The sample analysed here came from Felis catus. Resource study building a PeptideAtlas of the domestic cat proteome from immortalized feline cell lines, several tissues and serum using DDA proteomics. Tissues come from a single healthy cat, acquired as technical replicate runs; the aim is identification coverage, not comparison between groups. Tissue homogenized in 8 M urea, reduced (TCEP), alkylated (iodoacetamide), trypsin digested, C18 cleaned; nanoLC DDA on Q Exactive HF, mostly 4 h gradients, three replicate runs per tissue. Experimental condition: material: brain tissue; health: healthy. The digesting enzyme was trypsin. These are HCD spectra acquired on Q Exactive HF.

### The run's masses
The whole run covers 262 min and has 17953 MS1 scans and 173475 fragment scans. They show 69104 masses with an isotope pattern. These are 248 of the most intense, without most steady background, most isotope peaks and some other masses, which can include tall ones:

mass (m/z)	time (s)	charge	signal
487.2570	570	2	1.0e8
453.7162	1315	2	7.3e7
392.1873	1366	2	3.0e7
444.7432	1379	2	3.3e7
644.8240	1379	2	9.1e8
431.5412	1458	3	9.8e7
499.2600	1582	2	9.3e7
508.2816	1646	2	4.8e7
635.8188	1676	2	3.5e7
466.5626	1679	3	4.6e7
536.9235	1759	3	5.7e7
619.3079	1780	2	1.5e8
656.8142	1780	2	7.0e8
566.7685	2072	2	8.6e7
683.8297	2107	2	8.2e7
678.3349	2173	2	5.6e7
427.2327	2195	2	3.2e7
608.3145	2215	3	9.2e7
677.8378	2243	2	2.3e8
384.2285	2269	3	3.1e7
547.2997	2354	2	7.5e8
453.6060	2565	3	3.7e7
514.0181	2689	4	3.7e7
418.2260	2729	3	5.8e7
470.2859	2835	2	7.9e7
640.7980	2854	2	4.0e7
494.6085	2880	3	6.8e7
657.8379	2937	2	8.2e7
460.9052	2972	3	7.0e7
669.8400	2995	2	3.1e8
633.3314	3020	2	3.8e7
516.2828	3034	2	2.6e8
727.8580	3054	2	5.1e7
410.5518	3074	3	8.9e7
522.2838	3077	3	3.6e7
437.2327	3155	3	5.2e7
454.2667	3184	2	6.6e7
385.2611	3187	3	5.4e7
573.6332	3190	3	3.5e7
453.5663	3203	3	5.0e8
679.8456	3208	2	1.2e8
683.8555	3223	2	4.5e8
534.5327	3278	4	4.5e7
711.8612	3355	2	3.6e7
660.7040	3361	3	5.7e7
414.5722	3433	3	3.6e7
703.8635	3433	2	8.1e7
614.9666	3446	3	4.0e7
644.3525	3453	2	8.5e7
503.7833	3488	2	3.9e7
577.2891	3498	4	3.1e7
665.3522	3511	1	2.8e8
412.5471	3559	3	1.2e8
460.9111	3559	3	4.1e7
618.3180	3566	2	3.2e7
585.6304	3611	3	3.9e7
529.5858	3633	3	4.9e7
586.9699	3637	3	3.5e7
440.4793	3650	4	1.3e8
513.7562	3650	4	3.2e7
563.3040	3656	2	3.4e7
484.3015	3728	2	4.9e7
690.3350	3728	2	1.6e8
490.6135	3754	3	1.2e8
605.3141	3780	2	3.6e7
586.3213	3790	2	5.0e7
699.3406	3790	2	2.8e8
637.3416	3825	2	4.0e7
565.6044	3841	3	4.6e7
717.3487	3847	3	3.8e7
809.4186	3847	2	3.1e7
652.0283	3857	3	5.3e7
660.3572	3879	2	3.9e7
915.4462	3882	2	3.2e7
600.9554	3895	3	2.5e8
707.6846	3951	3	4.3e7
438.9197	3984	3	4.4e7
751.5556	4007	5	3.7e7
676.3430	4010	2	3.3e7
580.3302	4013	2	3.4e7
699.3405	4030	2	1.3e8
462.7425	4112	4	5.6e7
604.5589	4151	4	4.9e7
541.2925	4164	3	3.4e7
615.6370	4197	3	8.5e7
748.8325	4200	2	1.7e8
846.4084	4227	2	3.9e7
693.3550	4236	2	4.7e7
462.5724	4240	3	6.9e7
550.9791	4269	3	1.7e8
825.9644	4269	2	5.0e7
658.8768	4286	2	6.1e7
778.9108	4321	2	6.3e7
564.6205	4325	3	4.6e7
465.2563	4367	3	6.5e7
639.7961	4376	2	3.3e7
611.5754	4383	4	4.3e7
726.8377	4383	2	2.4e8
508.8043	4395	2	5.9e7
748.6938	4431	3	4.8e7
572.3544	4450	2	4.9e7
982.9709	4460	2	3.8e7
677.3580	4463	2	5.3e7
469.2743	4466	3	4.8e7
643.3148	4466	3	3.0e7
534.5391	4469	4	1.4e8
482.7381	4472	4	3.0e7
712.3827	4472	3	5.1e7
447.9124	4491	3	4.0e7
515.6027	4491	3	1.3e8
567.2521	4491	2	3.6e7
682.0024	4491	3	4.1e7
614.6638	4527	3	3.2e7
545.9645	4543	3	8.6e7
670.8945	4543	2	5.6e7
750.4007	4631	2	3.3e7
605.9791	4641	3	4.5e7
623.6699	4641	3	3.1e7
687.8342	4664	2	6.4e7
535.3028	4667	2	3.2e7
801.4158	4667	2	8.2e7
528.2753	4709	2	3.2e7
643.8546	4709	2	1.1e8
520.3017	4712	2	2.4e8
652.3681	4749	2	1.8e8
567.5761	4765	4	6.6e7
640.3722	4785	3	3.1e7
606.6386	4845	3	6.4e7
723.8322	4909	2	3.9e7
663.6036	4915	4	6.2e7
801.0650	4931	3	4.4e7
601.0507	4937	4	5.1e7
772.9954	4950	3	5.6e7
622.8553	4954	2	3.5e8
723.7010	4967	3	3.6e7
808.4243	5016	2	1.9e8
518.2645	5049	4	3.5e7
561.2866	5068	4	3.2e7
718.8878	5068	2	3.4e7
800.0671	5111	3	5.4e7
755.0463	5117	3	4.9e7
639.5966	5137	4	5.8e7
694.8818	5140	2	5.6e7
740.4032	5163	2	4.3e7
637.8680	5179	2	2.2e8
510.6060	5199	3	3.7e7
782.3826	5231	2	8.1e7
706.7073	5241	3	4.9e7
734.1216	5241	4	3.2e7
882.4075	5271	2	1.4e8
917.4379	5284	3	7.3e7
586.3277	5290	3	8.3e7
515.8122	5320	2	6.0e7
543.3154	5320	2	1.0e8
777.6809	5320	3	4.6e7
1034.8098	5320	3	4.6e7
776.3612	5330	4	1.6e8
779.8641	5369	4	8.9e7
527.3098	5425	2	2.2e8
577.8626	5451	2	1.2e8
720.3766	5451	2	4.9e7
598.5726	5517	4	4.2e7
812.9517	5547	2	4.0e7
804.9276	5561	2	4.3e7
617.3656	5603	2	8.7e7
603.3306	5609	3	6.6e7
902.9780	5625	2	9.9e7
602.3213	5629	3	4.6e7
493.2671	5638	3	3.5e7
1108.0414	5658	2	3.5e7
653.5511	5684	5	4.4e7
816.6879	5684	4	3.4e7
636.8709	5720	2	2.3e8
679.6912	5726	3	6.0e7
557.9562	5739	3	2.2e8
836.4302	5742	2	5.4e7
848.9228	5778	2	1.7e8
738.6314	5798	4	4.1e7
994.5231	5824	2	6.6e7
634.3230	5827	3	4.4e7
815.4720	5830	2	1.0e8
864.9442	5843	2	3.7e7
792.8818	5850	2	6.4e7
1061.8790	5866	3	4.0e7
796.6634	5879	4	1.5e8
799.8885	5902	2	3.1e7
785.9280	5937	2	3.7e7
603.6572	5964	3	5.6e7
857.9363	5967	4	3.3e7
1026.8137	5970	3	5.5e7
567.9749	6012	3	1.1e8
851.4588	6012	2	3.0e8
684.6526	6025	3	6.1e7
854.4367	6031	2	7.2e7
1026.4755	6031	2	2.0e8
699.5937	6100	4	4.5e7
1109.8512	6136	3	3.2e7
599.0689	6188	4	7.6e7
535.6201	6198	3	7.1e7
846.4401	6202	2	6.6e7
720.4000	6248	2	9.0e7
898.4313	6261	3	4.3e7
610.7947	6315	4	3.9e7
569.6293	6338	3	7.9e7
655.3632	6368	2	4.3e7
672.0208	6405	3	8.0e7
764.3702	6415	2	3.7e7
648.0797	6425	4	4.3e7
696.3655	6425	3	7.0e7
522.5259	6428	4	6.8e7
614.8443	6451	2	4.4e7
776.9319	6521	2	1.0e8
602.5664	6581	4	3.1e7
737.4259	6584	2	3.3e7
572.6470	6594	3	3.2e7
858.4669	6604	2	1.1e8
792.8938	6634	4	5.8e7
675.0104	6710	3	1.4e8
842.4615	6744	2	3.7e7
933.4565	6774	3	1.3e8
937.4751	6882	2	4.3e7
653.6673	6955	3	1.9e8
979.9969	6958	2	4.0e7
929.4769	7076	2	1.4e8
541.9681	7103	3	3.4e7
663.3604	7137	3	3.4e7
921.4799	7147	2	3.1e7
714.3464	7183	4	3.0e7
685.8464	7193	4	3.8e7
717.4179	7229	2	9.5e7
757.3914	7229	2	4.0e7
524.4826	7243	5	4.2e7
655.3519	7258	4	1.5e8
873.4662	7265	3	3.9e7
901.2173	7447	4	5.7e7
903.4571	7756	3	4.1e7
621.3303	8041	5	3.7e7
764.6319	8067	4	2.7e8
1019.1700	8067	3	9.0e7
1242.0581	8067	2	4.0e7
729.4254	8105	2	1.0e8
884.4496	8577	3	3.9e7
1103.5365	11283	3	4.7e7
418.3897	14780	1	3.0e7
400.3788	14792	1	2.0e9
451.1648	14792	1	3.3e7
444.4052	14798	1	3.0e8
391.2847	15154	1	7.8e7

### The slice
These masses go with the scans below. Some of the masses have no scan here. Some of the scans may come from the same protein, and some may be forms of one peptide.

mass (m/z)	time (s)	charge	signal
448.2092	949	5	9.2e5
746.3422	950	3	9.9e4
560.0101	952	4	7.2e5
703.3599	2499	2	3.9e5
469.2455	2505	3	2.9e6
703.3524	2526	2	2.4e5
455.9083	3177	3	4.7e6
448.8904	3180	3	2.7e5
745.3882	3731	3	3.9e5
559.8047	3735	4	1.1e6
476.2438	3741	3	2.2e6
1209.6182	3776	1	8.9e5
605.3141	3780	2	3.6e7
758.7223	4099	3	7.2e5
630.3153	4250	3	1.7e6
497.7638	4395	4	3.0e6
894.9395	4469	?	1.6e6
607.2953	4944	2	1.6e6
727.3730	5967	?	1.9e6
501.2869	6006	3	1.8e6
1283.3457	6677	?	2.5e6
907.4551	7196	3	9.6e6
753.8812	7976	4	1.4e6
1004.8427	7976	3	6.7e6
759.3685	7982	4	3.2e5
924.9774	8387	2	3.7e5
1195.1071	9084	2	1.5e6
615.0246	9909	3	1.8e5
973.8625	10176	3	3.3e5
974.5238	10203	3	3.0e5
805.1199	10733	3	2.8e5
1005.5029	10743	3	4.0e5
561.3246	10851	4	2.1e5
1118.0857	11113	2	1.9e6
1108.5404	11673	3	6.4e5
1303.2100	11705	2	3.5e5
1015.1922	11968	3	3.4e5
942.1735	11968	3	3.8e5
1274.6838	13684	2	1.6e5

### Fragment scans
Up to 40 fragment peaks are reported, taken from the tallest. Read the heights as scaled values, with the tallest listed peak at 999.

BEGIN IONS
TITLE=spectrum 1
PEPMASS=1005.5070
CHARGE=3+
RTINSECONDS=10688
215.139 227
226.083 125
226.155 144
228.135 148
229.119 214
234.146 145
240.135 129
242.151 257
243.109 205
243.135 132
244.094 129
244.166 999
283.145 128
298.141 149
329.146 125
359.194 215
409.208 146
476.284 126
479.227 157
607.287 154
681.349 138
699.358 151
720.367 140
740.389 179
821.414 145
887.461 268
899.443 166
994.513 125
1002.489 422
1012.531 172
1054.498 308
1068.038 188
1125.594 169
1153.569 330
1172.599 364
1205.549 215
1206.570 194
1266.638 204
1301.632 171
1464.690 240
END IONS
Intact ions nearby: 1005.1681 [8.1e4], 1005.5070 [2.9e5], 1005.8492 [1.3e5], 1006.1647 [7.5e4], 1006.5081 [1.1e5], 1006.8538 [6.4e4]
Ranking: {"EAQKELEALIQNLDNVVEDC(+57.02)MLVDPK via the M+1 peak": 0.70, "EAQKELEALIQN(+0.98)LDNVVEDC(+57.02)MLVDPK": 0.10, "EAQKELEALIQNLDN(+0.98)VVEDC(+57.02)MLVDPK": 0.05}
The extra dalton could be deamidation or an isotope peak.
Protein: Vigilin (HDLBP, A0ABI7XHM9)
Explained peaks, assuming the first: 244.166 y2 +PK, 359.194 y3 +D, 1205.549 y10, 329.146 b3 +EAQ, 699.358 b6 +KEL, 899.443 b8 +EA, 1012.531 b9 +L, 1125.594 b10 +I, 226.155 y2-18, 681.349 b6-18, 994.513 b9-18, 1068.038 b19-17(2+)

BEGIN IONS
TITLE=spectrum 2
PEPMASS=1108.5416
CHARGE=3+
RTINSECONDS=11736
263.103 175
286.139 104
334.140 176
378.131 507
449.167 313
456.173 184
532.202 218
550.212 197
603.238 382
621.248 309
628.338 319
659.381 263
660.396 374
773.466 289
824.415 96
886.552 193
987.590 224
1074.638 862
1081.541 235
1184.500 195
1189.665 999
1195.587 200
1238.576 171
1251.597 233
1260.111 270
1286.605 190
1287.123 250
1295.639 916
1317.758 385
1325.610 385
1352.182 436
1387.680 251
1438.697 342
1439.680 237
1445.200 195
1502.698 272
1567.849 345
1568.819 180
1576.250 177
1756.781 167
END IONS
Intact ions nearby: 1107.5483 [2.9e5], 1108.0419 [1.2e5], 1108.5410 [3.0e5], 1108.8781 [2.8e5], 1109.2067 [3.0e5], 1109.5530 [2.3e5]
Ranking: {"TAFDDAIAELDTLNEDSYKDSTLIMQLLR, carrying a sodium ion in place of a proton (+21.982 Da) at an undetermined site": 0.90}
Protein: 14-3-3 domain-containing protein (YWHAG, A0ABI7WEA2)
Explained peaks: 660.396 y5, 773.466 y6 +I, 886.552 y7 +L, 987.590 y8 +T, 1074.638 y9 +S, 1189.665 y10 +D, 1317.758 y11 +K, 659.381 y11(2+), 1567.849 y13 +SY, 1081.541 y18(2+), 1195.587 y20(2+) +LD, 1260.111 y21(2+) +E, 1295.639 y22(2+) +A, 1352.182 y23(2+) +I, 1387.680 y24(2+) +A, 1445.200 y25(2+) +D, 1502.698 y26(2+) +D, 1576.250 y27(2+) +F, 550.212 b5, 621.248 b6 +A, 1756.781 b16, 1251.597 y21-17(2+), 1287.123 y22-17(2+), 532.202 b5-18, 603.238 b6-18, 263.103 int. FD, 334.140 int. AFD, 378.131 int. FDD, 449.167 int. AFDD

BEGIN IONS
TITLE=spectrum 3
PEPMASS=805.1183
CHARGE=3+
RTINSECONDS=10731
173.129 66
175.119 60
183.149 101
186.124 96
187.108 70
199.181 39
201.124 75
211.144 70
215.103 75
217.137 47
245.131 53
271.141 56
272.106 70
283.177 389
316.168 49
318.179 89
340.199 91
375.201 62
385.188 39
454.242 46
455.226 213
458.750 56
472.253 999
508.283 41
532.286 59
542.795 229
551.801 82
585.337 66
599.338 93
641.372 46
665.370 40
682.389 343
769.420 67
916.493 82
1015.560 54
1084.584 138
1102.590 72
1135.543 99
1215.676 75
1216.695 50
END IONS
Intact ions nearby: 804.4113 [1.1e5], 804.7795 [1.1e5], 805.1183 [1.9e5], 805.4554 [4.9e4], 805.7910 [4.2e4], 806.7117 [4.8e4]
Ranking: {"AAQKLEQFVSILMASIPLPGKGN via the M+1 peak": 0.99}
Protein: Purine nucleoside phosphorylase (PNP, A0ABI7XWD4)
Explained peaks: 318.179 y3 +KGN, 375.201 y4 +G, 472.253 y5 +P, 585.337 y6 +L, 682.389 y7 +P, 1084.584 y11, 542.795 y11(2+), 599.338 y12(2+) +L, 271.141 b3 +AAQ, 769.420 b7, 916.493 b8 +F, 458.750 b8(2+), 1015.560 b9 +V, 508.283 b9(2+), 1102.590 b10 +S, 551.801 b10(2+), 1215.676 b11 +I, 455.226 y5-17, 665.370 y7-17, 173.129 int. SI-28, 183.149 int. IP-28, 186.124 int. GK, 187.108 int. VS, 201.124 int. SI, 211.144 int. IP, 217.137 int. LM-28, 245.131 int. LM, 283.177 int. PGK, 316.168 int. LMA, 340.199 int. PGKG

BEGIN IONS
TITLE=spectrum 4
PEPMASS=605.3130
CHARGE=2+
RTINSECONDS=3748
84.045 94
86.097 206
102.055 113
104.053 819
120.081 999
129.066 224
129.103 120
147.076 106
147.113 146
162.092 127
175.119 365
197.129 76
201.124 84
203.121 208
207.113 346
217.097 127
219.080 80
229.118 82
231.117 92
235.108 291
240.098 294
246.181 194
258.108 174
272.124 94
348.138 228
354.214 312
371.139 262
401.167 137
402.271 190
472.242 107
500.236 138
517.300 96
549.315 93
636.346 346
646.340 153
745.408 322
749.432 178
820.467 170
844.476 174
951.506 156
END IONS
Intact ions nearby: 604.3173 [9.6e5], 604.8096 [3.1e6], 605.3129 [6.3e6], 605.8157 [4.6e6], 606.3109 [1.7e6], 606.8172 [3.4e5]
Ranking: {"FSMVVEDGVVK": 0.99}
Protein: Peroxiredoxin-5 (A0ABI7YRC6)
Explained peaks: 147.113 y1 +K, 246.181 y2 +V, 402.271 y4 +GV, 517.300 y5 +D, 646.340 y6 +E, 745.408 y7 +V, 844.476 y8 +V, 235.108 b2 +FS, 129.103 y1-18, 217.097 b2-18, 348.138 b3-18, 207.113 a2, 201.124 int. VE-28, 203.121 int. MV-28, 219.080 int. SM, 229.118 int. VE, 231.117 int. MV, 272.124 int. DGV, 401.167 int. VEDG, 84.045 immonium E-18, 102.055 immonium E, 104.053 immonium M, 120.081 immonium F

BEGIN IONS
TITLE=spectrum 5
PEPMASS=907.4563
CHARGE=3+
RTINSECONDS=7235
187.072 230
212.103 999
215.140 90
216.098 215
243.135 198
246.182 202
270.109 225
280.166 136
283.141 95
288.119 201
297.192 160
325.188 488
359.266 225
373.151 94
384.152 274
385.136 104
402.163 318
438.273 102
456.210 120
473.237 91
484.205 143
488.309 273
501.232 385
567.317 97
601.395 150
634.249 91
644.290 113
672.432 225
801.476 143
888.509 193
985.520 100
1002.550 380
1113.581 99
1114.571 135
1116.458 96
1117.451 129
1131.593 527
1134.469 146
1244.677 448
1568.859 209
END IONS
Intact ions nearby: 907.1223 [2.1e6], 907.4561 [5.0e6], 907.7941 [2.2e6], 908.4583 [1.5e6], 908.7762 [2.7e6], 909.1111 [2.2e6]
Ranking: no reliable match

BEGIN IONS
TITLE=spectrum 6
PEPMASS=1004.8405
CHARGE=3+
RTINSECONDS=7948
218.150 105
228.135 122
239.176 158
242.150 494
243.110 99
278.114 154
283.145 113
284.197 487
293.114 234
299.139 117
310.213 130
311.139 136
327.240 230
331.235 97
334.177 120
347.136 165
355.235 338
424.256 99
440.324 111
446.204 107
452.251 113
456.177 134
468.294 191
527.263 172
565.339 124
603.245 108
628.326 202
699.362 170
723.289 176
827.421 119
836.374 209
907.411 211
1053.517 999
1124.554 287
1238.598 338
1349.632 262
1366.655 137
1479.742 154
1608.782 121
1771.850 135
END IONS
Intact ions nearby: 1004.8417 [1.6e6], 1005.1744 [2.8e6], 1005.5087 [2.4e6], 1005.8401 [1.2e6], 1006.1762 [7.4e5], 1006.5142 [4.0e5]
Ranking: {"LGLALNYSVFYYEIQNAPEQAC(+57.02)HLAK": 0.99}
Protein: 14-3-3 domain-containing protein (YWHAG, A0ABI7WEA2)
Explained peaks: 218.150 y2 +AK, 331.235 y3 +L, 468.294 y4 +H, 628.326 y5 +C(+57.02), 699.362 y6 +A, 827.421 y7 +Q, 1053.517 y9 +PE, 527.263 y9(2+), 1124.554 y10 +A, 1238.598 y11 +N, 1366.655 y12 +Q, 1479.742 y13 +I, 1608.782 y14 +E, 1771.850 y15 +Y, 284.197 b3 +LGL, 355.235 b4 +A, 1349.632 y12-17, 565.339 b6-17, 327.240 a4, 228.135 int. LN, 242.150 int. IQ, 243.110 int. QN, 278.114 int. NY, 283.145 int. FY-28, 293.114 int. YE, 311.139 int. FY, 334.177 int. SVF, 456.177 int. YYE, 603.245 int. FYYE, 723.289 int. PEQAC(+57.02)H

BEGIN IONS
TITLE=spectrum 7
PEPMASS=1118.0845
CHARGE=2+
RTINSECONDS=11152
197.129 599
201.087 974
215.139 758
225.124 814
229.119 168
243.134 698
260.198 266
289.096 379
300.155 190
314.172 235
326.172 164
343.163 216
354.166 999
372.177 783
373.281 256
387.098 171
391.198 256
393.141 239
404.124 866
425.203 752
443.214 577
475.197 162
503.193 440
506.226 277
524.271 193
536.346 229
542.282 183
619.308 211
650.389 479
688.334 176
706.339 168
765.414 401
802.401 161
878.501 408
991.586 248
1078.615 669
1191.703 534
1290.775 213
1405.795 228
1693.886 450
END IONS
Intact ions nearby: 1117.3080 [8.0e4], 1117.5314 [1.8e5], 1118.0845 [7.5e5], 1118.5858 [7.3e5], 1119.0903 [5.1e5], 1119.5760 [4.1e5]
Ranking: {"ELEAVC(+57.02)QDVLSLLDNYLIK": 0.99}
Protein: 14-3-3 domain-containing protein (YWHAG, A0ABI7WEA2)
Explained peaks: 260.198 y2 +IK, 373.281 y3 +L, 536.346 y4 +Y, 650.389 y5 +N, 765.414 y6 +D, 878.501 y7 +L, 991.586 y8 +L, 1078.615 y9 +S, 1191.703 y10 +L, 1290.775 y11 +V, 1405.795 y12 +D, 1693.886 y14 +C(+57.02)Q, 243.134 b2 +EL, 372.177 b3 +E, 443.214 b4 +A, 542.282 b5 +V, 225.124 b2-18, 354.166 b3-18, 425.203 b4-18, 524.271 b5-18, 215.139 a2, 201.087 int. EA, 229.119 int. LD, 289.096 int. C(+57.02)Q, 300.155 int. EAV, 314.172 int. LEA, 343.163 int. QDV, 391.198 int. NYL, 393.141 int. DNY, 404.124 int. C(+57.02)QD, 503.193 int. VC(+57.02)QD, 506.226 int. LDNY

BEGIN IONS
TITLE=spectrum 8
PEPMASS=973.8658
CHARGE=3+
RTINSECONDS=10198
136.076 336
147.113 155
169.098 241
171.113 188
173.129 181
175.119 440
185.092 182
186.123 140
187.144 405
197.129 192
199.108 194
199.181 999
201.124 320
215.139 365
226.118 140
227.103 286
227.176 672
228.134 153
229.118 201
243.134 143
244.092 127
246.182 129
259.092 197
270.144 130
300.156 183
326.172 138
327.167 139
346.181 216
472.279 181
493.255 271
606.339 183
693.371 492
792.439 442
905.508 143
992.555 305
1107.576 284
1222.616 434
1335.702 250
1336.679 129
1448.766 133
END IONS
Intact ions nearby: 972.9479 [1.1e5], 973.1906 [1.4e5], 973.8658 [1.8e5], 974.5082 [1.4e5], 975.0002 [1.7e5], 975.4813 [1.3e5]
Ranking: {"LLADPTGAFGKETGLLLDDSLVSLFGNR": 0.90}
Protein: Peroxiredoxin-5 (A0ABI7YRC6)
Explained peaks: 175.119 y1 +R, 346.181 y3 +GN, 493.255 y4 +F, 606.339 y5 +L, 693.371 y6 +S, 792.439 y7 +V, 905.508 y8 +L, 992.555 y9 +S, 1107.576 y10 +D, 1222.616 y11 +D, 1335.702 y12 +L, 1448.766 y13 +L, 227.176 b2 +LL, 199.181 a2, 171.113 int. GL, 173.129 int. SL-28, 186.123 int. GK, 199.108 int. PT, 201.124 int. SL, 229.118 int. LD, 300.156 int. LAD, 327.167 int. PTGA

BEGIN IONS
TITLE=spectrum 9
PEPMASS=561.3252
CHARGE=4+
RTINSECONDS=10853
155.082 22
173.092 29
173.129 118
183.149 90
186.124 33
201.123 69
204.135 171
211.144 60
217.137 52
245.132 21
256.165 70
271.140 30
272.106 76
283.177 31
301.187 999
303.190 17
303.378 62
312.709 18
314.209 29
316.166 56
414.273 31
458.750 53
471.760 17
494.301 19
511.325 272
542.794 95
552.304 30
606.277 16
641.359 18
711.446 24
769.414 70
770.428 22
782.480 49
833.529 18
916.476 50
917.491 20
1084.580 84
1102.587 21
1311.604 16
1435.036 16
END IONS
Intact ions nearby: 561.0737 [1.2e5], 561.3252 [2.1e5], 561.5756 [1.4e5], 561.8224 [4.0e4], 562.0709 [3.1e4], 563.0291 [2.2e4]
Ranking: {"AAQKLEQFVSILMASIPLPGK via the M+1 peak": 0.99}
Protein: Purine nucleoside phosphorylase (PNP, A0ABI7XWD4)
Explained peaks: 204.135 y2 +GK, 301.187 y3 +P, 414.273 y4 +L, 511.325 y5 +P, 256.165 y5(2+), 312.709 y6(2+) +I, 711.446 y7 +S, 782.480 y8 +A, 271.140 b3 +AAQ, 641.359 b6 +KLE, 769.414 b7 +Q, 916.476 b8 +F, 458.750 b8(2+), 1102.587 b10 +VS, 186.124 y2-18, 283.177 y3-18, 494.301 b5-18, 1084.580 b10-18, 542.794 b10-18(2+), 155.082 int. PG, 173.129 int. SI-28, 183.149 int. IP-28, 201.123 int. SI, 211.144 int. IP, 217.137 int. LM-28, 245.132 int. LM, 314.209 int. SIL

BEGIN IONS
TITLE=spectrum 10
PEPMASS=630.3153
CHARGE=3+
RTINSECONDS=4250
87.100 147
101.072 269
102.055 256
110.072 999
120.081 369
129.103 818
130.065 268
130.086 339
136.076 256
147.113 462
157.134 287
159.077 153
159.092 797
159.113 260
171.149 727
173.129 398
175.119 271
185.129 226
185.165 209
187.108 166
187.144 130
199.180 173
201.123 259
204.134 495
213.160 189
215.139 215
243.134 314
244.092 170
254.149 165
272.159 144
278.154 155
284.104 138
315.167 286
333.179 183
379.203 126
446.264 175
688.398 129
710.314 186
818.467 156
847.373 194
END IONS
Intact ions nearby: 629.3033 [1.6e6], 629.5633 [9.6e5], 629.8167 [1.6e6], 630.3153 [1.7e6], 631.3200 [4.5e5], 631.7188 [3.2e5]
Ranking: {"LASVLGTESALHSEMTSR": 0.90}
Protein: Dipeptidyl aminopeptidase III (P3H1, A0ABI8ASH2)
Explained peaks: 175.119 y1 +R, 710.314 y6, 847.373 y7 +H, 185.129 b2 +LA, 272.159 b3 +S, 254.149 b3-18, 157.134 a2, 102.055 immonium E, 110.072 immonium H

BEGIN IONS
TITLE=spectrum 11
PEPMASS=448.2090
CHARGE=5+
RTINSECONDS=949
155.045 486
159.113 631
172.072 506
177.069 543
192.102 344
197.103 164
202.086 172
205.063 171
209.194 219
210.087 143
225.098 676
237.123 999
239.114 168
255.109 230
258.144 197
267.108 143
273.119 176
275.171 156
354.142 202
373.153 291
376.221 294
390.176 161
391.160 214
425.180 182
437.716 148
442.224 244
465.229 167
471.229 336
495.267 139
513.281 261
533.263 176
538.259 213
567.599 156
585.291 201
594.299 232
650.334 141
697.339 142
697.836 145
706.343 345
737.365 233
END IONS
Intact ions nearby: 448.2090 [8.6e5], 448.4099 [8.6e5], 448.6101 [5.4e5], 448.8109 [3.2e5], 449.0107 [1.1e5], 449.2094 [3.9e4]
Ranking: {"NTYTC(+57.02)SVSHEALHSHHTQK": 0.99}
Protein: IgG constant region (A0A291NHF4)
Explained peaks: 275.171 y2 +QK, 376.221 y3 +T, 513.281 y4 +H, 650.334 y5 +H, 737.365 y6 +S, 437.716 y7(2+) +H, 594.299 y10(2+) +EAL, 442.224 y11(3+) +H, 706.343 y12(2+) +S, 471.229 y12(3+), 533.263 y14(3+) +SV, 258.144 y2-17, 495.267 y4-18, 585.291 y10-18(2+), 697.339 y12-18(2+), 697.836 y12-17(2+), 354.142 int. SHE, 425.180 int. SHEA

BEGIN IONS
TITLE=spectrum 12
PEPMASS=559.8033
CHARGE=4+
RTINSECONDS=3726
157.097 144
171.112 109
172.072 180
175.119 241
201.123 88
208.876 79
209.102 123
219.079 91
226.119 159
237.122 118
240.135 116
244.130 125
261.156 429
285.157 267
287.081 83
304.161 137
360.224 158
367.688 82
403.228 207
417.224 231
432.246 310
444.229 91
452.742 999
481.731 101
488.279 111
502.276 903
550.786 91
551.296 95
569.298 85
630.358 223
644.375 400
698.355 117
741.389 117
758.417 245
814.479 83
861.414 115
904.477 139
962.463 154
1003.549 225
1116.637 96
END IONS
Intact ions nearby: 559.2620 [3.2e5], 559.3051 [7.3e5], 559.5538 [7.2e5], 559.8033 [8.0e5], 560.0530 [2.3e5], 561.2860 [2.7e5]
Ranking: {"TNHRPQVAVIC(+57.02)GSGLGNLVNK via the M+2 peak": 0.90}
Protein: Purine nucleoside phosphorylase (PNP, A0ABI7XWD4)
Explained peaks: 261.156 y2 +NK, 360.224 y3 +V, 644.375 y6 +GNL, 814.479 y8 +GL, 367.688 b6(2+), 417.224 b7(2+) +V, 904.477 b8 +A, 452.742 b8(2+), 1003.549 b9 +V, 502.276 b9(2+), 1116.637 b10 +I, 244.130 y2-17, 444.229 b8-17(2+), 171.112 int. VA, 172.072 int. GN, 226.119 int. PQ, 285.157 int. LGN

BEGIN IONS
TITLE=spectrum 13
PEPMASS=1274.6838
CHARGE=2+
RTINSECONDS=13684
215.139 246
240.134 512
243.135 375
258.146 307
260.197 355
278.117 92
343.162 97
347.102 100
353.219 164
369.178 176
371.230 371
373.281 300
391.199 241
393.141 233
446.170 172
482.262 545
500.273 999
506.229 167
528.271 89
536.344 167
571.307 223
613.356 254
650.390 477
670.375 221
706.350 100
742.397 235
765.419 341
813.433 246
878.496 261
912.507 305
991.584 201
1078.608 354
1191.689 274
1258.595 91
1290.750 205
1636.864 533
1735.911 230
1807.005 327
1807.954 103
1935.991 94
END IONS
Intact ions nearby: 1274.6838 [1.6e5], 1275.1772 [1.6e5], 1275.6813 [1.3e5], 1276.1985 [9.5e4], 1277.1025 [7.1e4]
Against scan 7, this peptide measures about 313.20 Da heavier. The peaks in common include scan 7's y4, y5, y6, y7, y8, y9, y10 and y11.
Ranking: {"IEKELEAVCQDVLSLLDNYLIK": 0.99}
Protein: 14-3-3 domain-containing protein (YWHAG, A0ABI7WEA2)
Explained peaks: 260.197 y2 +IK, 373.281 y3 +L, 536.344 y4 +Y, 650.390 y5 +N, 765.419 y6 +D, 878.496 y7 +L, 991.584 y8 +L, 1078.608 y9 +S, 1191.689 y10 +L, 1290.750 y11 +V, 1636.864 y14 +CQD, 1735.911 y15 +V, 1935.991 y17 +EA, 243.135 b2 +IE, 371.230 b3 +K, 500.273 b4 +E, 613.356 b5 +L, 742.397 b6 +E, 813.433 b7 +A, 912.507 b8 +V, 1258.595 b11 +CQD, 353.219 b3-18, 482.262 b4-18, 215.139 a2, 240.134 int. EK-18, 258.146 int. EK, 343.162 int. QDV, 347.102 int. CQD, 391.199 int. NYL, 393.141 int. DNY, 446.170 int. VCQD

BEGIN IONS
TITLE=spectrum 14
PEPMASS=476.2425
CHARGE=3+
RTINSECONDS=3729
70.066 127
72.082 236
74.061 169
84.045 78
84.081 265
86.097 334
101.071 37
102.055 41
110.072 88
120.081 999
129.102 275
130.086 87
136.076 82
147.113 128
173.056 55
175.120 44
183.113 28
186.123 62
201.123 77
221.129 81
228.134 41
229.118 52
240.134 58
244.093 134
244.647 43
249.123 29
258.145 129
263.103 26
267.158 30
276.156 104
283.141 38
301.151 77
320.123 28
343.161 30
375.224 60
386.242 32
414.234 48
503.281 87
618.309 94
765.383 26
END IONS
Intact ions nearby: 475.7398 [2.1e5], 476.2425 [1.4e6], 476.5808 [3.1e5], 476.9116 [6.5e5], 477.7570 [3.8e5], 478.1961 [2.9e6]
Ranking: {"GKDIFTFDGAVEK": 0.99}
Protein: Leukocyte surface antigen CD47 (CD47, A0ABI7XAG4)
Explained peaks: 147.113 y1 +K, 74.061 y1(2+), 276.156 y2 +E, 375.224 y3 +V, 503.281 y5 +GA, 618.309 y6 +D, 765.383 y7 +F, 186.123 b2 +GK, 301.151 b3 +D, 414.234 b4 +I, 129.102 y1-18, 130.086 y1-17, 258.145 y2-18, 283.141 b3-18, 386.242 a4, 173.056 int. DG, 201.123 int. DI-28, 221.129 int. FT-28, 228.134 int. GAV, 229.118 int. DI, 244.093 int. DGA, 249.123 int. FT, 263.103 int. FD, 320.123 int. FDG, 343.161 int. DGAV, 72.082 immonium V, 84.045 immonium E-18, 84.081 immonium K-17, 86.097 immonium L/I, 102.055 immonium E, 120.081 immonium F

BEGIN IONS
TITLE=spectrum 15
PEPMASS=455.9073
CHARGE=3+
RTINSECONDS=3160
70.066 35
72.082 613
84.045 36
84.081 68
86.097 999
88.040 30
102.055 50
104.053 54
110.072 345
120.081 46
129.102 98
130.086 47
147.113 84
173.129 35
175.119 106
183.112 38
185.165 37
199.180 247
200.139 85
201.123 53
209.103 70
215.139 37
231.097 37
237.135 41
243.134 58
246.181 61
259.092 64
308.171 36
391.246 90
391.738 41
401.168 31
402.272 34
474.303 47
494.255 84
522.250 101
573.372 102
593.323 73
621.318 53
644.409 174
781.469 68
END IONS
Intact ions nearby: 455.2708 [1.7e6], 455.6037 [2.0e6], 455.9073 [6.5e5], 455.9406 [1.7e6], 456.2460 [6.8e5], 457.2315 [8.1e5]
Against scan 4, this peptide measures about 156.09 Da heavier. Shared peaks include that scan's y1, y2 and y4.
Ranking: {"RFSMVVEDGVVK": 0.99}
Protein: Peroxiredoxin-5 (A0ABI7YRC6)
Explained peaks: 147.113 y1 +K, 246.181 y2 +V, 173.129 y3(2+) +V, 402.272 y4 +G, 522.250 b4, 621.318 b5 +V, 129.102 y1-18, 130.086 y1-17, 494.255 a4, 593.323 a5, 401.168 int. VEDG, 72.082 immonium V, 84.045 immonium E-18, 84.081 immonium K-17, 88.040 immonium D, 102.055 immonium E, 104.053 immonium M, 120.081 immonium F
Looks chimeric with: LIEEVHAVVTVR, charge 3, m/z 455.60; its peaks: 175.119 y1, 474.303 y4, 573.372 y5, 644.409 y6, 781.469 y7

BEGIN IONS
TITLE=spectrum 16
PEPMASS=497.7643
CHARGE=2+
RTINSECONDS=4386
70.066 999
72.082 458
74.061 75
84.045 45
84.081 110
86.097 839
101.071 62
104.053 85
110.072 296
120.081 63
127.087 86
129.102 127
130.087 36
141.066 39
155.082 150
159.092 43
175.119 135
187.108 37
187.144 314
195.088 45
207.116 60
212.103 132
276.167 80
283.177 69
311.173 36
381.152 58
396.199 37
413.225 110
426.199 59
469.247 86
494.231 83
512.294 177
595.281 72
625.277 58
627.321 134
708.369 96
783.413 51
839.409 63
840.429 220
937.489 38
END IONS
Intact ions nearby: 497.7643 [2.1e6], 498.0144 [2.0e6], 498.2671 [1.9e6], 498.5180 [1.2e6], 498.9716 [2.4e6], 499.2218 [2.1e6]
Ranking: {"GPGGTPPGQAR": 0.45}
Protein: Protein kinase domain-containing protein (MAPK15, A0ABI7VWG8), if the peptide is right
Explained peaks: 175.119 y1 +R, 783.413 y8, 840.429 y9 +G, 937.489 y10 +P, 469.247 y10(2+), 155.082 b2 +GP, 212.103 b3 +G, 413.225 y4-18, 708.369 y7-18, 127.087 a2, 70.066 immonium P, 74.061 immonium T, 84.045 immonium Q-17, 101.071 immonium Q

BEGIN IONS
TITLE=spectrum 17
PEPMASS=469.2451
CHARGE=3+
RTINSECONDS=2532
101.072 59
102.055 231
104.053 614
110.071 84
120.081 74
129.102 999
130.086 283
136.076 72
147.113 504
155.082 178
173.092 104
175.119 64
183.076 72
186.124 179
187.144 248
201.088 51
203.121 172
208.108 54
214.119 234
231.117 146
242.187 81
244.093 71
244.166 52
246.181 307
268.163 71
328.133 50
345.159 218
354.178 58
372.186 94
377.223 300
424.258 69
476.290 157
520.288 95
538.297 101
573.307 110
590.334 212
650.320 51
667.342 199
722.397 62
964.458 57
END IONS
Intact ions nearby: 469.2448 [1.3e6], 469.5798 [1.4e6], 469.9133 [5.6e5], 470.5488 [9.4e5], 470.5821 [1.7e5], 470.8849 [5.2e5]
Ranking: {"EAIKNEMNVMVK": 0.99}
Protein: Inositol-1-monophosphatase (IMPA1, A0ABI7W7E2)
Explained peaks: 147.113 y1 +K, 246.181 y2 +V, 377.223 y3 +M, 476.290 y4 +V, 590.334 y5 +N, 964.458 y8 +NEM, 201.088 b2 +EA, 129.102 y1-18, 130.086 y1-17, 573.307 y5-17, 183.076 b2-18, 424.258 b4-18, 538.297 b5-18, 667.342 b6-18, 102.055 a1, 173.092 a2, 186.124 int. NV-28, 203.121 int. VM-28, 214.119 int. NV, 231.117 int. VM, 242.187 int. IK, 244.093 int. NE, 345.159 int. MNV, 354.178 int. KNE-18, 372.186 int. KNE, 104.053 immonium M

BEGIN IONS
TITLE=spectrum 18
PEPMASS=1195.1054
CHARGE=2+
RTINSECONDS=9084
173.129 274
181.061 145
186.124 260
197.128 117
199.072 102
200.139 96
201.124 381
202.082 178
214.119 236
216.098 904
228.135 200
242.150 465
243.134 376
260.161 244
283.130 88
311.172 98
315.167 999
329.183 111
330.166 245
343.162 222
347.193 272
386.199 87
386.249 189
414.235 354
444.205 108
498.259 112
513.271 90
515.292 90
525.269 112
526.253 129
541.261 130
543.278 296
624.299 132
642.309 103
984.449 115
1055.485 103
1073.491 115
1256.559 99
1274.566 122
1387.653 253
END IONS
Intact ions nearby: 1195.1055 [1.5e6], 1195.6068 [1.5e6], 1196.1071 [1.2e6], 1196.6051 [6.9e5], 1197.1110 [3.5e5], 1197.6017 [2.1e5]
Ranking: {"SLNVEPDGTGLTC(+57.02)SLASNIISQL": 0.90}
Protein: Peroxiredoxin-5 (A0ABI7YRC6)
Explained peaks: 260.161 y2 +QL, 347.193 y3 +S, 201.124 b2 +SL, 315.167 b3 +N, 414.235 b4 +V, 543.278 b5 +E, 242.150 y2-18, 243.134 y2-17, 329.183 y3-18, 330.166 y3-17, 525.269 b5-18, 526.253 b5-17, 173.129 a2, 186.124 int. NV-28, 200.139 int. LN-28, 202.082 int. SN, 214.119 int. NV, 216.098 int. SQ, 228.135 int. LN, 343.162 int. NVE, 541.261 int. PDGTGL

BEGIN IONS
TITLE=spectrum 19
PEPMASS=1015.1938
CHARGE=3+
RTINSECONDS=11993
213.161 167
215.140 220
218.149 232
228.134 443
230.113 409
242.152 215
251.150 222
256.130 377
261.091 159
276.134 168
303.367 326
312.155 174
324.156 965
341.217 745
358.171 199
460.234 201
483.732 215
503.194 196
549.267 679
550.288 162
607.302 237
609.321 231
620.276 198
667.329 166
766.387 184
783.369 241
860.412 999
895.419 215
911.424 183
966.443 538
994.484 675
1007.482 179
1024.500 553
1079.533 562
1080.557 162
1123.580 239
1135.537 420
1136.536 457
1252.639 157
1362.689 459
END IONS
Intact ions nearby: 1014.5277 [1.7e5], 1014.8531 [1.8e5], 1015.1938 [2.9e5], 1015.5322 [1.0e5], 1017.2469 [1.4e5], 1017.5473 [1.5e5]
Ranking: no confident match

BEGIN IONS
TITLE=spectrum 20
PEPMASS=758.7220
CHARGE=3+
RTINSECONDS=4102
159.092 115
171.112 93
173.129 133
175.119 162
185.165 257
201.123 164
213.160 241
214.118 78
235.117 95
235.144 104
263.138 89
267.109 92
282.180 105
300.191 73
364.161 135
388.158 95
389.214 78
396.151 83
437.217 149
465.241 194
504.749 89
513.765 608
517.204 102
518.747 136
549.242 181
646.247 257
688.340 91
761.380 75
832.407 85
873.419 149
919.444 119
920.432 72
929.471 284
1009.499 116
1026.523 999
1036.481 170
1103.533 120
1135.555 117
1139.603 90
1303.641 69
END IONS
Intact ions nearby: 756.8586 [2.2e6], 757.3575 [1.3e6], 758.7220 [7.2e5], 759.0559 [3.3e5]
Ranking: {"GQPHEPQVYVLPPAQEELSR": 0.90}
Protein: IgG constant region (A0A291NHF4)
Explained peaks: 175.119 y1 +R, 761.380 y6, 832.407 y7 +A, 929.471 y8 +P, 465.241 y8(2+), 1026.523 y9 +P, 513.765 y9(2+), 1139.603 y10 +L, 549.242 b5, 873.419 b8 +PQV, 437.217 b8(2+), 1036.481 b9 +Y, 518.747 b9(2+), 1135.555 b10 +V, 1009.499 y9-17, 173.129 int. LS-28, 185.165 int. VL-28, 201.123 int. LS, 213.160 int. VL, 235.117 int. PH, 235.144 int. VY-28, 263.138 int. VY, 267.109 int. HE, 364.161 int. PHE, 688.340 int. PHEPQV

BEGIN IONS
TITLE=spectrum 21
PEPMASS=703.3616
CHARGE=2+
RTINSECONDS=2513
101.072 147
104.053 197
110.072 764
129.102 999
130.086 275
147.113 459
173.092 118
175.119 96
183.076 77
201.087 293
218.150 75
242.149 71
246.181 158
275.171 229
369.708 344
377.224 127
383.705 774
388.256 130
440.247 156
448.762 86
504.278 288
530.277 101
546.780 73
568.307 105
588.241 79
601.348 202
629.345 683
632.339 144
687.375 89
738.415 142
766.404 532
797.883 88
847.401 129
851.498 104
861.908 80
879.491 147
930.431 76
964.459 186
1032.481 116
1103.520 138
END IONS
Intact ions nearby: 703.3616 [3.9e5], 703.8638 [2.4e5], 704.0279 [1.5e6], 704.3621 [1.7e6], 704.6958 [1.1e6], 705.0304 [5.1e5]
Same neutral mass as scan 17, in a different charge state and at about the same time. Recurring here: that scan's b2, y1, y2, y3 and y8.
Ranking: {"EAIKNEMNVMVK": 0.99}
Protein: Inositol-1-monophosphatase (IMPA1, A0ABI7W7E2)
Explained peaks: 147.113 y1 +K, 246.181 y2 +V, 377.224 y3 +M, 964.459 y8, 546.780 y9(2+) +K, 201.087 b2 +EA, 930.431 b8, 129.102 y1-18, 130.086 y1-17, 183.076 b2-18, 173.092 a2, 104.053 immonium M

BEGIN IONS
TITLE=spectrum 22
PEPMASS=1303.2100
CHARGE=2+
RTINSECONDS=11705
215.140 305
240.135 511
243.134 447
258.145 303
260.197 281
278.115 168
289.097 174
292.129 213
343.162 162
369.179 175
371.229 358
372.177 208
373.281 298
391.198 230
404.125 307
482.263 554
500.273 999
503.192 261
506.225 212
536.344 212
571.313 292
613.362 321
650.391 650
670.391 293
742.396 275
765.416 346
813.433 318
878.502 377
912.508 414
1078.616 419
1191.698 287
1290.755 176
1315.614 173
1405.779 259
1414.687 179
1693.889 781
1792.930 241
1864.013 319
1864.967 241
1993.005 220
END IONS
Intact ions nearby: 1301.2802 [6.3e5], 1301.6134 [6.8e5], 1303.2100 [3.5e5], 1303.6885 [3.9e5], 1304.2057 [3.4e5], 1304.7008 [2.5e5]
Against scan 13, this peptide measures about 57.05 Da heavier. Recurring here: scan 13's y3, y4, y5, y6, y7, y9, y10 and y11. Shifted by that mass: scan 13's y14 to 1693.889, y15 to 1792.930, y17 to 1993.005.
Ranking: {"IEKELEAVC(+57.02)QDVLSLLDNYLIK": 0.99}
Protein: 14-3-3 domain-containing protein (YWHAG, A0ABI7WEA2)
Explained peaks: 260.197 y2 +IK, 373.281 y3 +L, 536.344 y4 +Y, 650.391 y5 +N, 765.416 y6 +D, 878.502 y7 +L, 1078.616 y9 +SL, 1191.698 y10 +L, 1290.755 y11 +V, 1405.779 y12 +D, 1693.889 y14 +C(+57.02)Q, 1792.930 y15 +V, 1864.013 y16 +A, 1993.005 y17 +E, 243.134 b2 +IE, 371.229 b3 +K, 500.273 b4 +E, 613.362 b5 +L, 742.396 b6 +E, 813.433 b7 +A, 912.508 b8 +V, 1315.614 b11 +C(+57.02)QD, 1414.687 b12 +V, 482.263 b4-18, 215.140 a2, 240.135 int. EK-18, 258.145 int. EK, 278.115 int. NY, 289.097 int. C(+57.02)Q, 343.162 int. QDV, 372.177 int. ELE, 391.198 int. NYL, 404.125 int. C(+57.02)QD, 503.192 int. VC(+57.02)QD, 506.225 int. LDNY

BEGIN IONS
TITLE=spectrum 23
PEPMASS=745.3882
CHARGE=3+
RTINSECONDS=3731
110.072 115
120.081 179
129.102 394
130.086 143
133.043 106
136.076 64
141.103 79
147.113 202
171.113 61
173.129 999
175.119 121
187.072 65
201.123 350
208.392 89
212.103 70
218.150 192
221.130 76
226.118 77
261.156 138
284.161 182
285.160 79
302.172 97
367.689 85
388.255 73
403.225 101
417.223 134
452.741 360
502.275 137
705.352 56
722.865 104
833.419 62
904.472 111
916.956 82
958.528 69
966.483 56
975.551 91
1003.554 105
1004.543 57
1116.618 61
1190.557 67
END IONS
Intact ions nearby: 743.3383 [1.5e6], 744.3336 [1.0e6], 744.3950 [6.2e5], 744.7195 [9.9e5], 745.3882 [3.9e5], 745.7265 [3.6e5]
Ranking: {"TNHRPQVAVIC(+57.02)GSGLGNLVNK": 0.90}
Protein: Purine nucleoside phosphorylase (PNP, A0ABI7XWD4)
Explained peaks: 147.113 y1 +K, 261.156 y2 +N, 958.528 y10, 367.689 b6(2+), 417.223 b7(2+) +V, 904.472 b8 +A, 452.741 b8(2+), 1003.554 b9 +V, 502.275 b9(2+), 1116.618 b10 +I, 129.102 y1-18, 130.086 y1-17, 975.551 a9, 110.072 immonium H, 133.043 immonium C(cam)

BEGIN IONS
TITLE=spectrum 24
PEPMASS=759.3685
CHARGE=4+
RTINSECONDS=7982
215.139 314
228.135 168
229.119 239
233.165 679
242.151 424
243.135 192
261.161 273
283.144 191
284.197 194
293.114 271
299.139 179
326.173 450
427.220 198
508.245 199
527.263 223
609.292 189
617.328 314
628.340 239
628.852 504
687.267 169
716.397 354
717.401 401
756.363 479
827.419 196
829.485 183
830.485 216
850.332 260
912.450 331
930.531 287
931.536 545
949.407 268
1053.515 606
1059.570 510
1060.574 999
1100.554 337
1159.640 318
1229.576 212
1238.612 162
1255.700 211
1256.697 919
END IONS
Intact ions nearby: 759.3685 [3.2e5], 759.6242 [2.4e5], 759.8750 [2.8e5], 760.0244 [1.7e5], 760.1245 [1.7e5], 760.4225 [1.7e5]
Ranking: {"LGLALNYSVFYYEIQNAPEQAC(+57.02)HLAK with a sodium ion in place of a proton (+21.982 Da); the site is not settled": 0.40}
Protein: 14-3-3 domain-containing protein (YWHAG, A0ABI7WEA2), if the peptide is right
Explained peaks: 827.419 y7, 1053.515 y9 +PE, 527.263 y9(2+), 1238.612 y11 +NA, 284.197 b3 +LGL, 931.536 b9, 1060.574 b10-18, 242.151 int. GLA

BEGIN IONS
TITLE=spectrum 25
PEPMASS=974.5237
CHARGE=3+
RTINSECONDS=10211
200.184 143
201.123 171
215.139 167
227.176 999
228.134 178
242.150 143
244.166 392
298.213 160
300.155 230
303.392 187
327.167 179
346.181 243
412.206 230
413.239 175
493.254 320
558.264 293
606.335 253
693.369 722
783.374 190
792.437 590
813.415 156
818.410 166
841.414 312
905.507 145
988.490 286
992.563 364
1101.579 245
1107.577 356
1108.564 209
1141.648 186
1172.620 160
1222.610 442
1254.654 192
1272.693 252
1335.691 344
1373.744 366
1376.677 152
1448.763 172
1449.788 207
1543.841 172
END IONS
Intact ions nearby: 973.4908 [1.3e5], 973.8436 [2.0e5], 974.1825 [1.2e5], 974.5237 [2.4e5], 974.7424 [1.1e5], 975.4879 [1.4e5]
Ranking: {"LLADPTGAFGKETGLLLDDSLVSLFGNR via the M+2 peak": 0.99}
Protein: Peroxiredoxin-5 (A0ABI7YRC6)
Explained peaks: 346.181 y3 +GNR, 493.254 y4 +F, 606.335 y5 +L, 693.369 y6 +S, 792.437 y7 +V, 905.507 y8 +L, 992.563 y9 +S, 1107.577 y10 +D, 1222.610 y11 +D, 1335.691 y12 +L, 1448.763 y13 +L, 227.176 b2 +LL, 298.213 b3 +A, 413.239 b4 +D, 1543.841 y14-18, 201.123 int. SL, 300.155 int. LAD, 327.167 int. PTGA

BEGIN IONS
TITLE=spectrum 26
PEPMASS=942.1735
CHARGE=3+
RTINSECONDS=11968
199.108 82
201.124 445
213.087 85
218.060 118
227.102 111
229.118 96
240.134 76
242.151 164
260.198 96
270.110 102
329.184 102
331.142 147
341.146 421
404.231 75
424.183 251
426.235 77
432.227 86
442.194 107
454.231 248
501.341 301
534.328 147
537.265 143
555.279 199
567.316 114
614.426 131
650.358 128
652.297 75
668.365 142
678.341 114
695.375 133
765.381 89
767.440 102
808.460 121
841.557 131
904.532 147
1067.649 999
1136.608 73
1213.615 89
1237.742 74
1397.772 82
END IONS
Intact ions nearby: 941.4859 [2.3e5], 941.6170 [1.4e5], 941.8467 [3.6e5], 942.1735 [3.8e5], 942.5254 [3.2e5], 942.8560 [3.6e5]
Ranking: no confident match

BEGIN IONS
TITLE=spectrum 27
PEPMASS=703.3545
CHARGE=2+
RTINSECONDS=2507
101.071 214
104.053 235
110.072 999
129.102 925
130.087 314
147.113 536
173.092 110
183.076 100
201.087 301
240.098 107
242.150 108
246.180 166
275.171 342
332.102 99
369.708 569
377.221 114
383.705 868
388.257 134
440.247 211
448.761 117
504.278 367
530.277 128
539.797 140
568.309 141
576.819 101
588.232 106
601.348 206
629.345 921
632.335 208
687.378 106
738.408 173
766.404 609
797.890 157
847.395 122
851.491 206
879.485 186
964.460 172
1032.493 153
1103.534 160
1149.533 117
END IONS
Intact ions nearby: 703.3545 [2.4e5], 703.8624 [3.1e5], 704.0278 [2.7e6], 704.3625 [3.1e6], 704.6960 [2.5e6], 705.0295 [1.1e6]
The same precursor as scan 21 and at about the same time. Recurring here: scan 21's b2, y1, y2, y3 and y8.
Ranking: {"EAIKNEMNVMVK": 0.90}
Protein: Inositol-1-monophosphatase (IMPA1, A0ABI7W7E2)
Explained peaks: 147.113 y1 +K, 246.180 y2 +V, 377.221 y3 +M, 964.460 y8, 201.087 b2 +EA, 129.102 y1-18, 130.087 y1-17, 183.076 b2-18, 173.092 a2, 104.053 immonium M

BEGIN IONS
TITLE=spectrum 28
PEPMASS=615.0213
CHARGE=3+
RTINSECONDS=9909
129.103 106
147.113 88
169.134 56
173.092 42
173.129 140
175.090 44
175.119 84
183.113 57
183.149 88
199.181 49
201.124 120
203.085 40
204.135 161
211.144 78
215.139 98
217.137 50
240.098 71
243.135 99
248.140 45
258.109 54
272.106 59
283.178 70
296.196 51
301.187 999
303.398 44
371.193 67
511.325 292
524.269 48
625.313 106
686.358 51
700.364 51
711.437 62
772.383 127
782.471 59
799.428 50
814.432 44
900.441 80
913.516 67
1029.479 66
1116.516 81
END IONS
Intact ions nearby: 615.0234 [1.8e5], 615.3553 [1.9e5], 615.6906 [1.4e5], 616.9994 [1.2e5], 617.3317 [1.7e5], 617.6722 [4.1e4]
Ranking: {"LEQFVSILMASIPLPGK": 0.99}
Protein: Purine nucleoside phosphorylase (PNP, A0ABI7XWD4)
Explained peaks: 147.113 y1 +K, 204.135 y2 +G, 301.187 y3 +P, 511.325 y5 +PL, 711.437 y7 +SI, 782.471 y8 +A, 913.516 y9 +M, 243.135 b2 +LE, 371.193 b3 +Q, 129.103 y1-18, 283.178 y3-18, 686.358 b6-18, 799.428 b7-18, 215.139 a2, 173.129 int. SI-28, 175.090 int. MA-28, 183.113 int. SI-18, 183.149 int. IP-28, 201.124 int. SI, 203.085 int. MA, 211.144 int. IP, 240.098 int. EQ-18, 258.109 int. EQ

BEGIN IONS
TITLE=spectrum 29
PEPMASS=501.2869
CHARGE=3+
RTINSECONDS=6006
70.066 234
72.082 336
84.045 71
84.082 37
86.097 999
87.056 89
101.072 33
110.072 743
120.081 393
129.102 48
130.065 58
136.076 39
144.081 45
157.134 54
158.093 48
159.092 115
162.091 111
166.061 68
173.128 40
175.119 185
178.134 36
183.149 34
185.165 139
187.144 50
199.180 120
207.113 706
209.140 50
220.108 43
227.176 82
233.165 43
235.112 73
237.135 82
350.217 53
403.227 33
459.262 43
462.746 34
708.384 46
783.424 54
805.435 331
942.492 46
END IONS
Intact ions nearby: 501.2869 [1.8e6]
Ranking: {"SFIIVHPSWFIR": 0.90}
Protein: Protein prune homolog 2 (PRUNE2, A0ABI7YT63)
Explained peaks: 175.119 y1 +R, 708.384 y5, 805.435 y6 +P, 403.227 y6(2+), 942.492 y7 +H, 235.112 b2 +SF, 158.093 y1-17, 462.746 y7-18(2+), 207.113 a2, 199.180 int. II-28, 209.140 int. VH-28, 227.176 int. II, 237.135 int. VH, 350.217 int. IVH, 70.066 immonium P, 72.082 immonium V, 86.097 immonium L/I, 110.072 immonium H, 120.081 immonium F, 159.092 immonium W

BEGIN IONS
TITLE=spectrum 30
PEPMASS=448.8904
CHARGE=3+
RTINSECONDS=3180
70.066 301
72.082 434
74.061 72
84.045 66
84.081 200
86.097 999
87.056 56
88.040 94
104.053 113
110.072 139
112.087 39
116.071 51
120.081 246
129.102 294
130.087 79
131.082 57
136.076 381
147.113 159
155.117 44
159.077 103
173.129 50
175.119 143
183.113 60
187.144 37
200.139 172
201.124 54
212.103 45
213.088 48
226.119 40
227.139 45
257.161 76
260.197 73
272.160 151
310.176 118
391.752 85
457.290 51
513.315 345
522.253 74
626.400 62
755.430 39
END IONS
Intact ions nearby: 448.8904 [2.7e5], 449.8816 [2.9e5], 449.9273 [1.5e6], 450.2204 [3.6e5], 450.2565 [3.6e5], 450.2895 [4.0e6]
Ranking: {"LFSRDGFPDYK": 0.70}
Protein: E74 like ETS transcription factor 3 (ELF3, A0ABI7YMD2), if the peptide is right
Explained peaks: 147.113 y1 +K, 74.061 y1(2+), 310.176 y2 +Y, 522.253 y4 +PD, 129.102 y1-18, 130.087 y1-17, 213.088 int. PD, 70.066 immonium P, 84.081 immonium K-17, 86.097 immonium L/I, 88.040 immonium D, 112.087 immonium R-17, 120.081 immonium F, 136.076 immonium Y

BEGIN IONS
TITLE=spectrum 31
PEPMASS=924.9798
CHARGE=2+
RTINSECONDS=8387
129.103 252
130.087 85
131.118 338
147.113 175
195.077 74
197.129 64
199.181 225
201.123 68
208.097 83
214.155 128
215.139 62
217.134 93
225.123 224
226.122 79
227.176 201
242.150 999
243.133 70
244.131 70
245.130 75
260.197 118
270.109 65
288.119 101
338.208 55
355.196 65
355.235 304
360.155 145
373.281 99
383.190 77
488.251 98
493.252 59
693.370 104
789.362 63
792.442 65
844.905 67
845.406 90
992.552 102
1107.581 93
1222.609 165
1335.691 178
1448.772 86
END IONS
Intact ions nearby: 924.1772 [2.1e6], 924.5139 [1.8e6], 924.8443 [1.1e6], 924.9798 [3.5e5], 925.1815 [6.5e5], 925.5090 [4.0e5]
Against scan 8, the neutral mass is about 1070.63 Da lighter. Shared peaks include scan 8's y4, y6, y7, y9, y10, y11, y12 and y13.
Ranking: {"ETGLLLDDSLVSLFGNR": 0.99}
Protein: Peroxiredoxin-5 (A0ABI7YRC6)
Explained peaks: 493.252 y4, 693.370 y6 +SL, 792.442 y7 +V, 992.552 y9 +SL, 1107.581 y10 +D, 1222.609 y11 +D, 1335.691 y12 +L, 1448.772 y13 +L, 288.119 b3 +ETG, 270.109 b3-18, 383.190 b4-18

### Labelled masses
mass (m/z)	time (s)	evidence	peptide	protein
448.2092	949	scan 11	NTYTC(+57.02)SVSHEALHSHHTQK	IgG constant region (A0A291NHF4)
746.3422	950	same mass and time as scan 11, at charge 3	NTYTC(+57.02)SVSHEALHSHHTQK	IgG constant region (A0A291NHF4)
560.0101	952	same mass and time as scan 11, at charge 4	NTYTC(+57.02)SVSHEALHSHHTQK	IgG constant region (A0A291NHF4)
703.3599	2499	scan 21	EAIKNEMNVMVK	IMPA1
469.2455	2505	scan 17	EAIKNEMNVMVK	IMPA1
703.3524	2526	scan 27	EAIKNEMNVMVK	IMPA1
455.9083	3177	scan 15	RFSMVVEDGVVK	Peroxiredoxin-5 (A0ABI7YRC6)
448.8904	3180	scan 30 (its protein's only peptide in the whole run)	LFSRDGFPDYK (uncertain)	ELF3, if the peptide is right (rests on one peptide)
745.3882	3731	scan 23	TNHRPQVAVIC(+57.02)GSGLGNLVNK	PNP
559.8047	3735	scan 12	TNHRPQVAVIC(+57.02)GSGLGNLVNK via the M+2 peak	PNP
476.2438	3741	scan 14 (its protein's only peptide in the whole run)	GKDIFTFDGAVEK	CD47 (rests on one peptide)
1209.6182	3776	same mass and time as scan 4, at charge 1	FSMVVEDGVVK	Peroxiredoxin-5 (A0ABI7YRC6)
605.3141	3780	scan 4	FSMVVEDGVVK	Peroxiredoxin-5 (A0ABI7YRC6)
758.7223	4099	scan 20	GQPHEPQVYVLPPAQEELSR	IgG constant region (A0A291NHF4)
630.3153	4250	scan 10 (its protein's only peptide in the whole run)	LASVLGTESALHSEMTSR	P3H1 (rests on one peptide)
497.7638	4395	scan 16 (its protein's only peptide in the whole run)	GPGGTPPGQAR (only a guess)	MAPK15, if the peptide is right (rests on one peptide)
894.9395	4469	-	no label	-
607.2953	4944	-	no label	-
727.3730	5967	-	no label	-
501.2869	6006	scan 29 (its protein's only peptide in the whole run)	SFIIVHPSWFIR	PRUNE2 (rests on one peptide)
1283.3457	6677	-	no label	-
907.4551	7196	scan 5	no label	-
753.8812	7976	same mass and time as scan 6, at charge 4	LGLALNYSVFYYEIQNAPEQAC(+57.02)HLAK	YWHAG
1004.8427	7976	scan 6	LGLALNYSVFYYEIQNAPEQAC(+57.02)HLAK	YWHAG
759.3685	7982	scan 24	LGLALNYSVFYYEIQNAPEQAC(+57.02)HLAK, carrying a sodium ion in place of a proton (+21.982 Da) at an undetermined site (only a guess)	YWHAG, if the peptide is right
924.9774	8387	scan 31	ETGLLLDDSLVSLFGNR	Peroxiredoxin-5 (A0ABI7YRC6)
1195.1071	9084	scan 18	SLNVEPDGTGLTC(+57.02)SLASNIISQL	Peroxiredoxin-5 (A0ABI7YRC6)
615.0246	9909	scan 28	LEQFVSILMASIPLPGK	PNP
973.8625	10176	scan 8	LLADPTGAFGKETGLLLDDSLVSLFGNR	Peroxiredoxin-5 (A0ABI7YRC6)
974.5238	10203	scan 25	LLADPTGAFGKETGLLLDDSLVSLFGNR via the M+2 peak	Peroxiredoxin-5 (A0ABI7YRC6)
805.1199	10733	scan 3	AAQKLEQFVSILMASIPLPGKGN via the M+1 peak	PNP
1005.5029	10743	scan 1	EAQKELEALIQNLDNVVEDC(+57.02)MLVDPK via the M+1 peak (uncertain)	HDLBP
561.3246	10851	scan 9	AAQKLEQFVSILMASIPLPGK via the M+1 peak	PNP
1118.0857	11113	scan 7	ELEAVC(+57.02)QDVLSLLDNYLIK	YWHAG
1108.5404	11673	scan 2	TAFDDAIAELDTLNEDSYKDSTLIMQLLR with a sodium ion in place of a proton (+21.982 Da) (unlocalised)	YWHAG
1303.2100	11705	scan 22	IEKELEAVC(+57.02)QDVLSLLDNYLIK	YWHAG
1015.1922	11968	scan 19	no label	-
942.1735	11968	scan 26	no label	-
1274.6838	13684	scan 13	IEKELEAVCQDVLSLLDNYLIK	YWHAG

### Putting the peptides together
- Scans 2, 6, 7, 13 and 22: 4 peptides of 14-3-3 domain-containing protein (YWHAG, A0ABI7WEA2). These scans cover residues 89-110 and 173-227 of its 251 residues. Scan 24 may belong here too.
- Scans 3, 9, 12, 23 and 28: 4 peptides of Purine nucleoside phosphorylase (PNP, A0ABI7XWD4). These scans cover residues 35-55 and 281-303 of its 303 residues.
- Scans 4, 8, 15, 18, 25 and 31: 5 peptides of Peroxiredoxin-5 (A0ABI7YRC6). These scans cover residues 95-122 and 126-160 of its 160 residues.
- Scans 11 and 20: 2 peptides of IgG constant region (A0A291NHF4). These scans cover residues 257-276 and 339-357 of its 365 residues.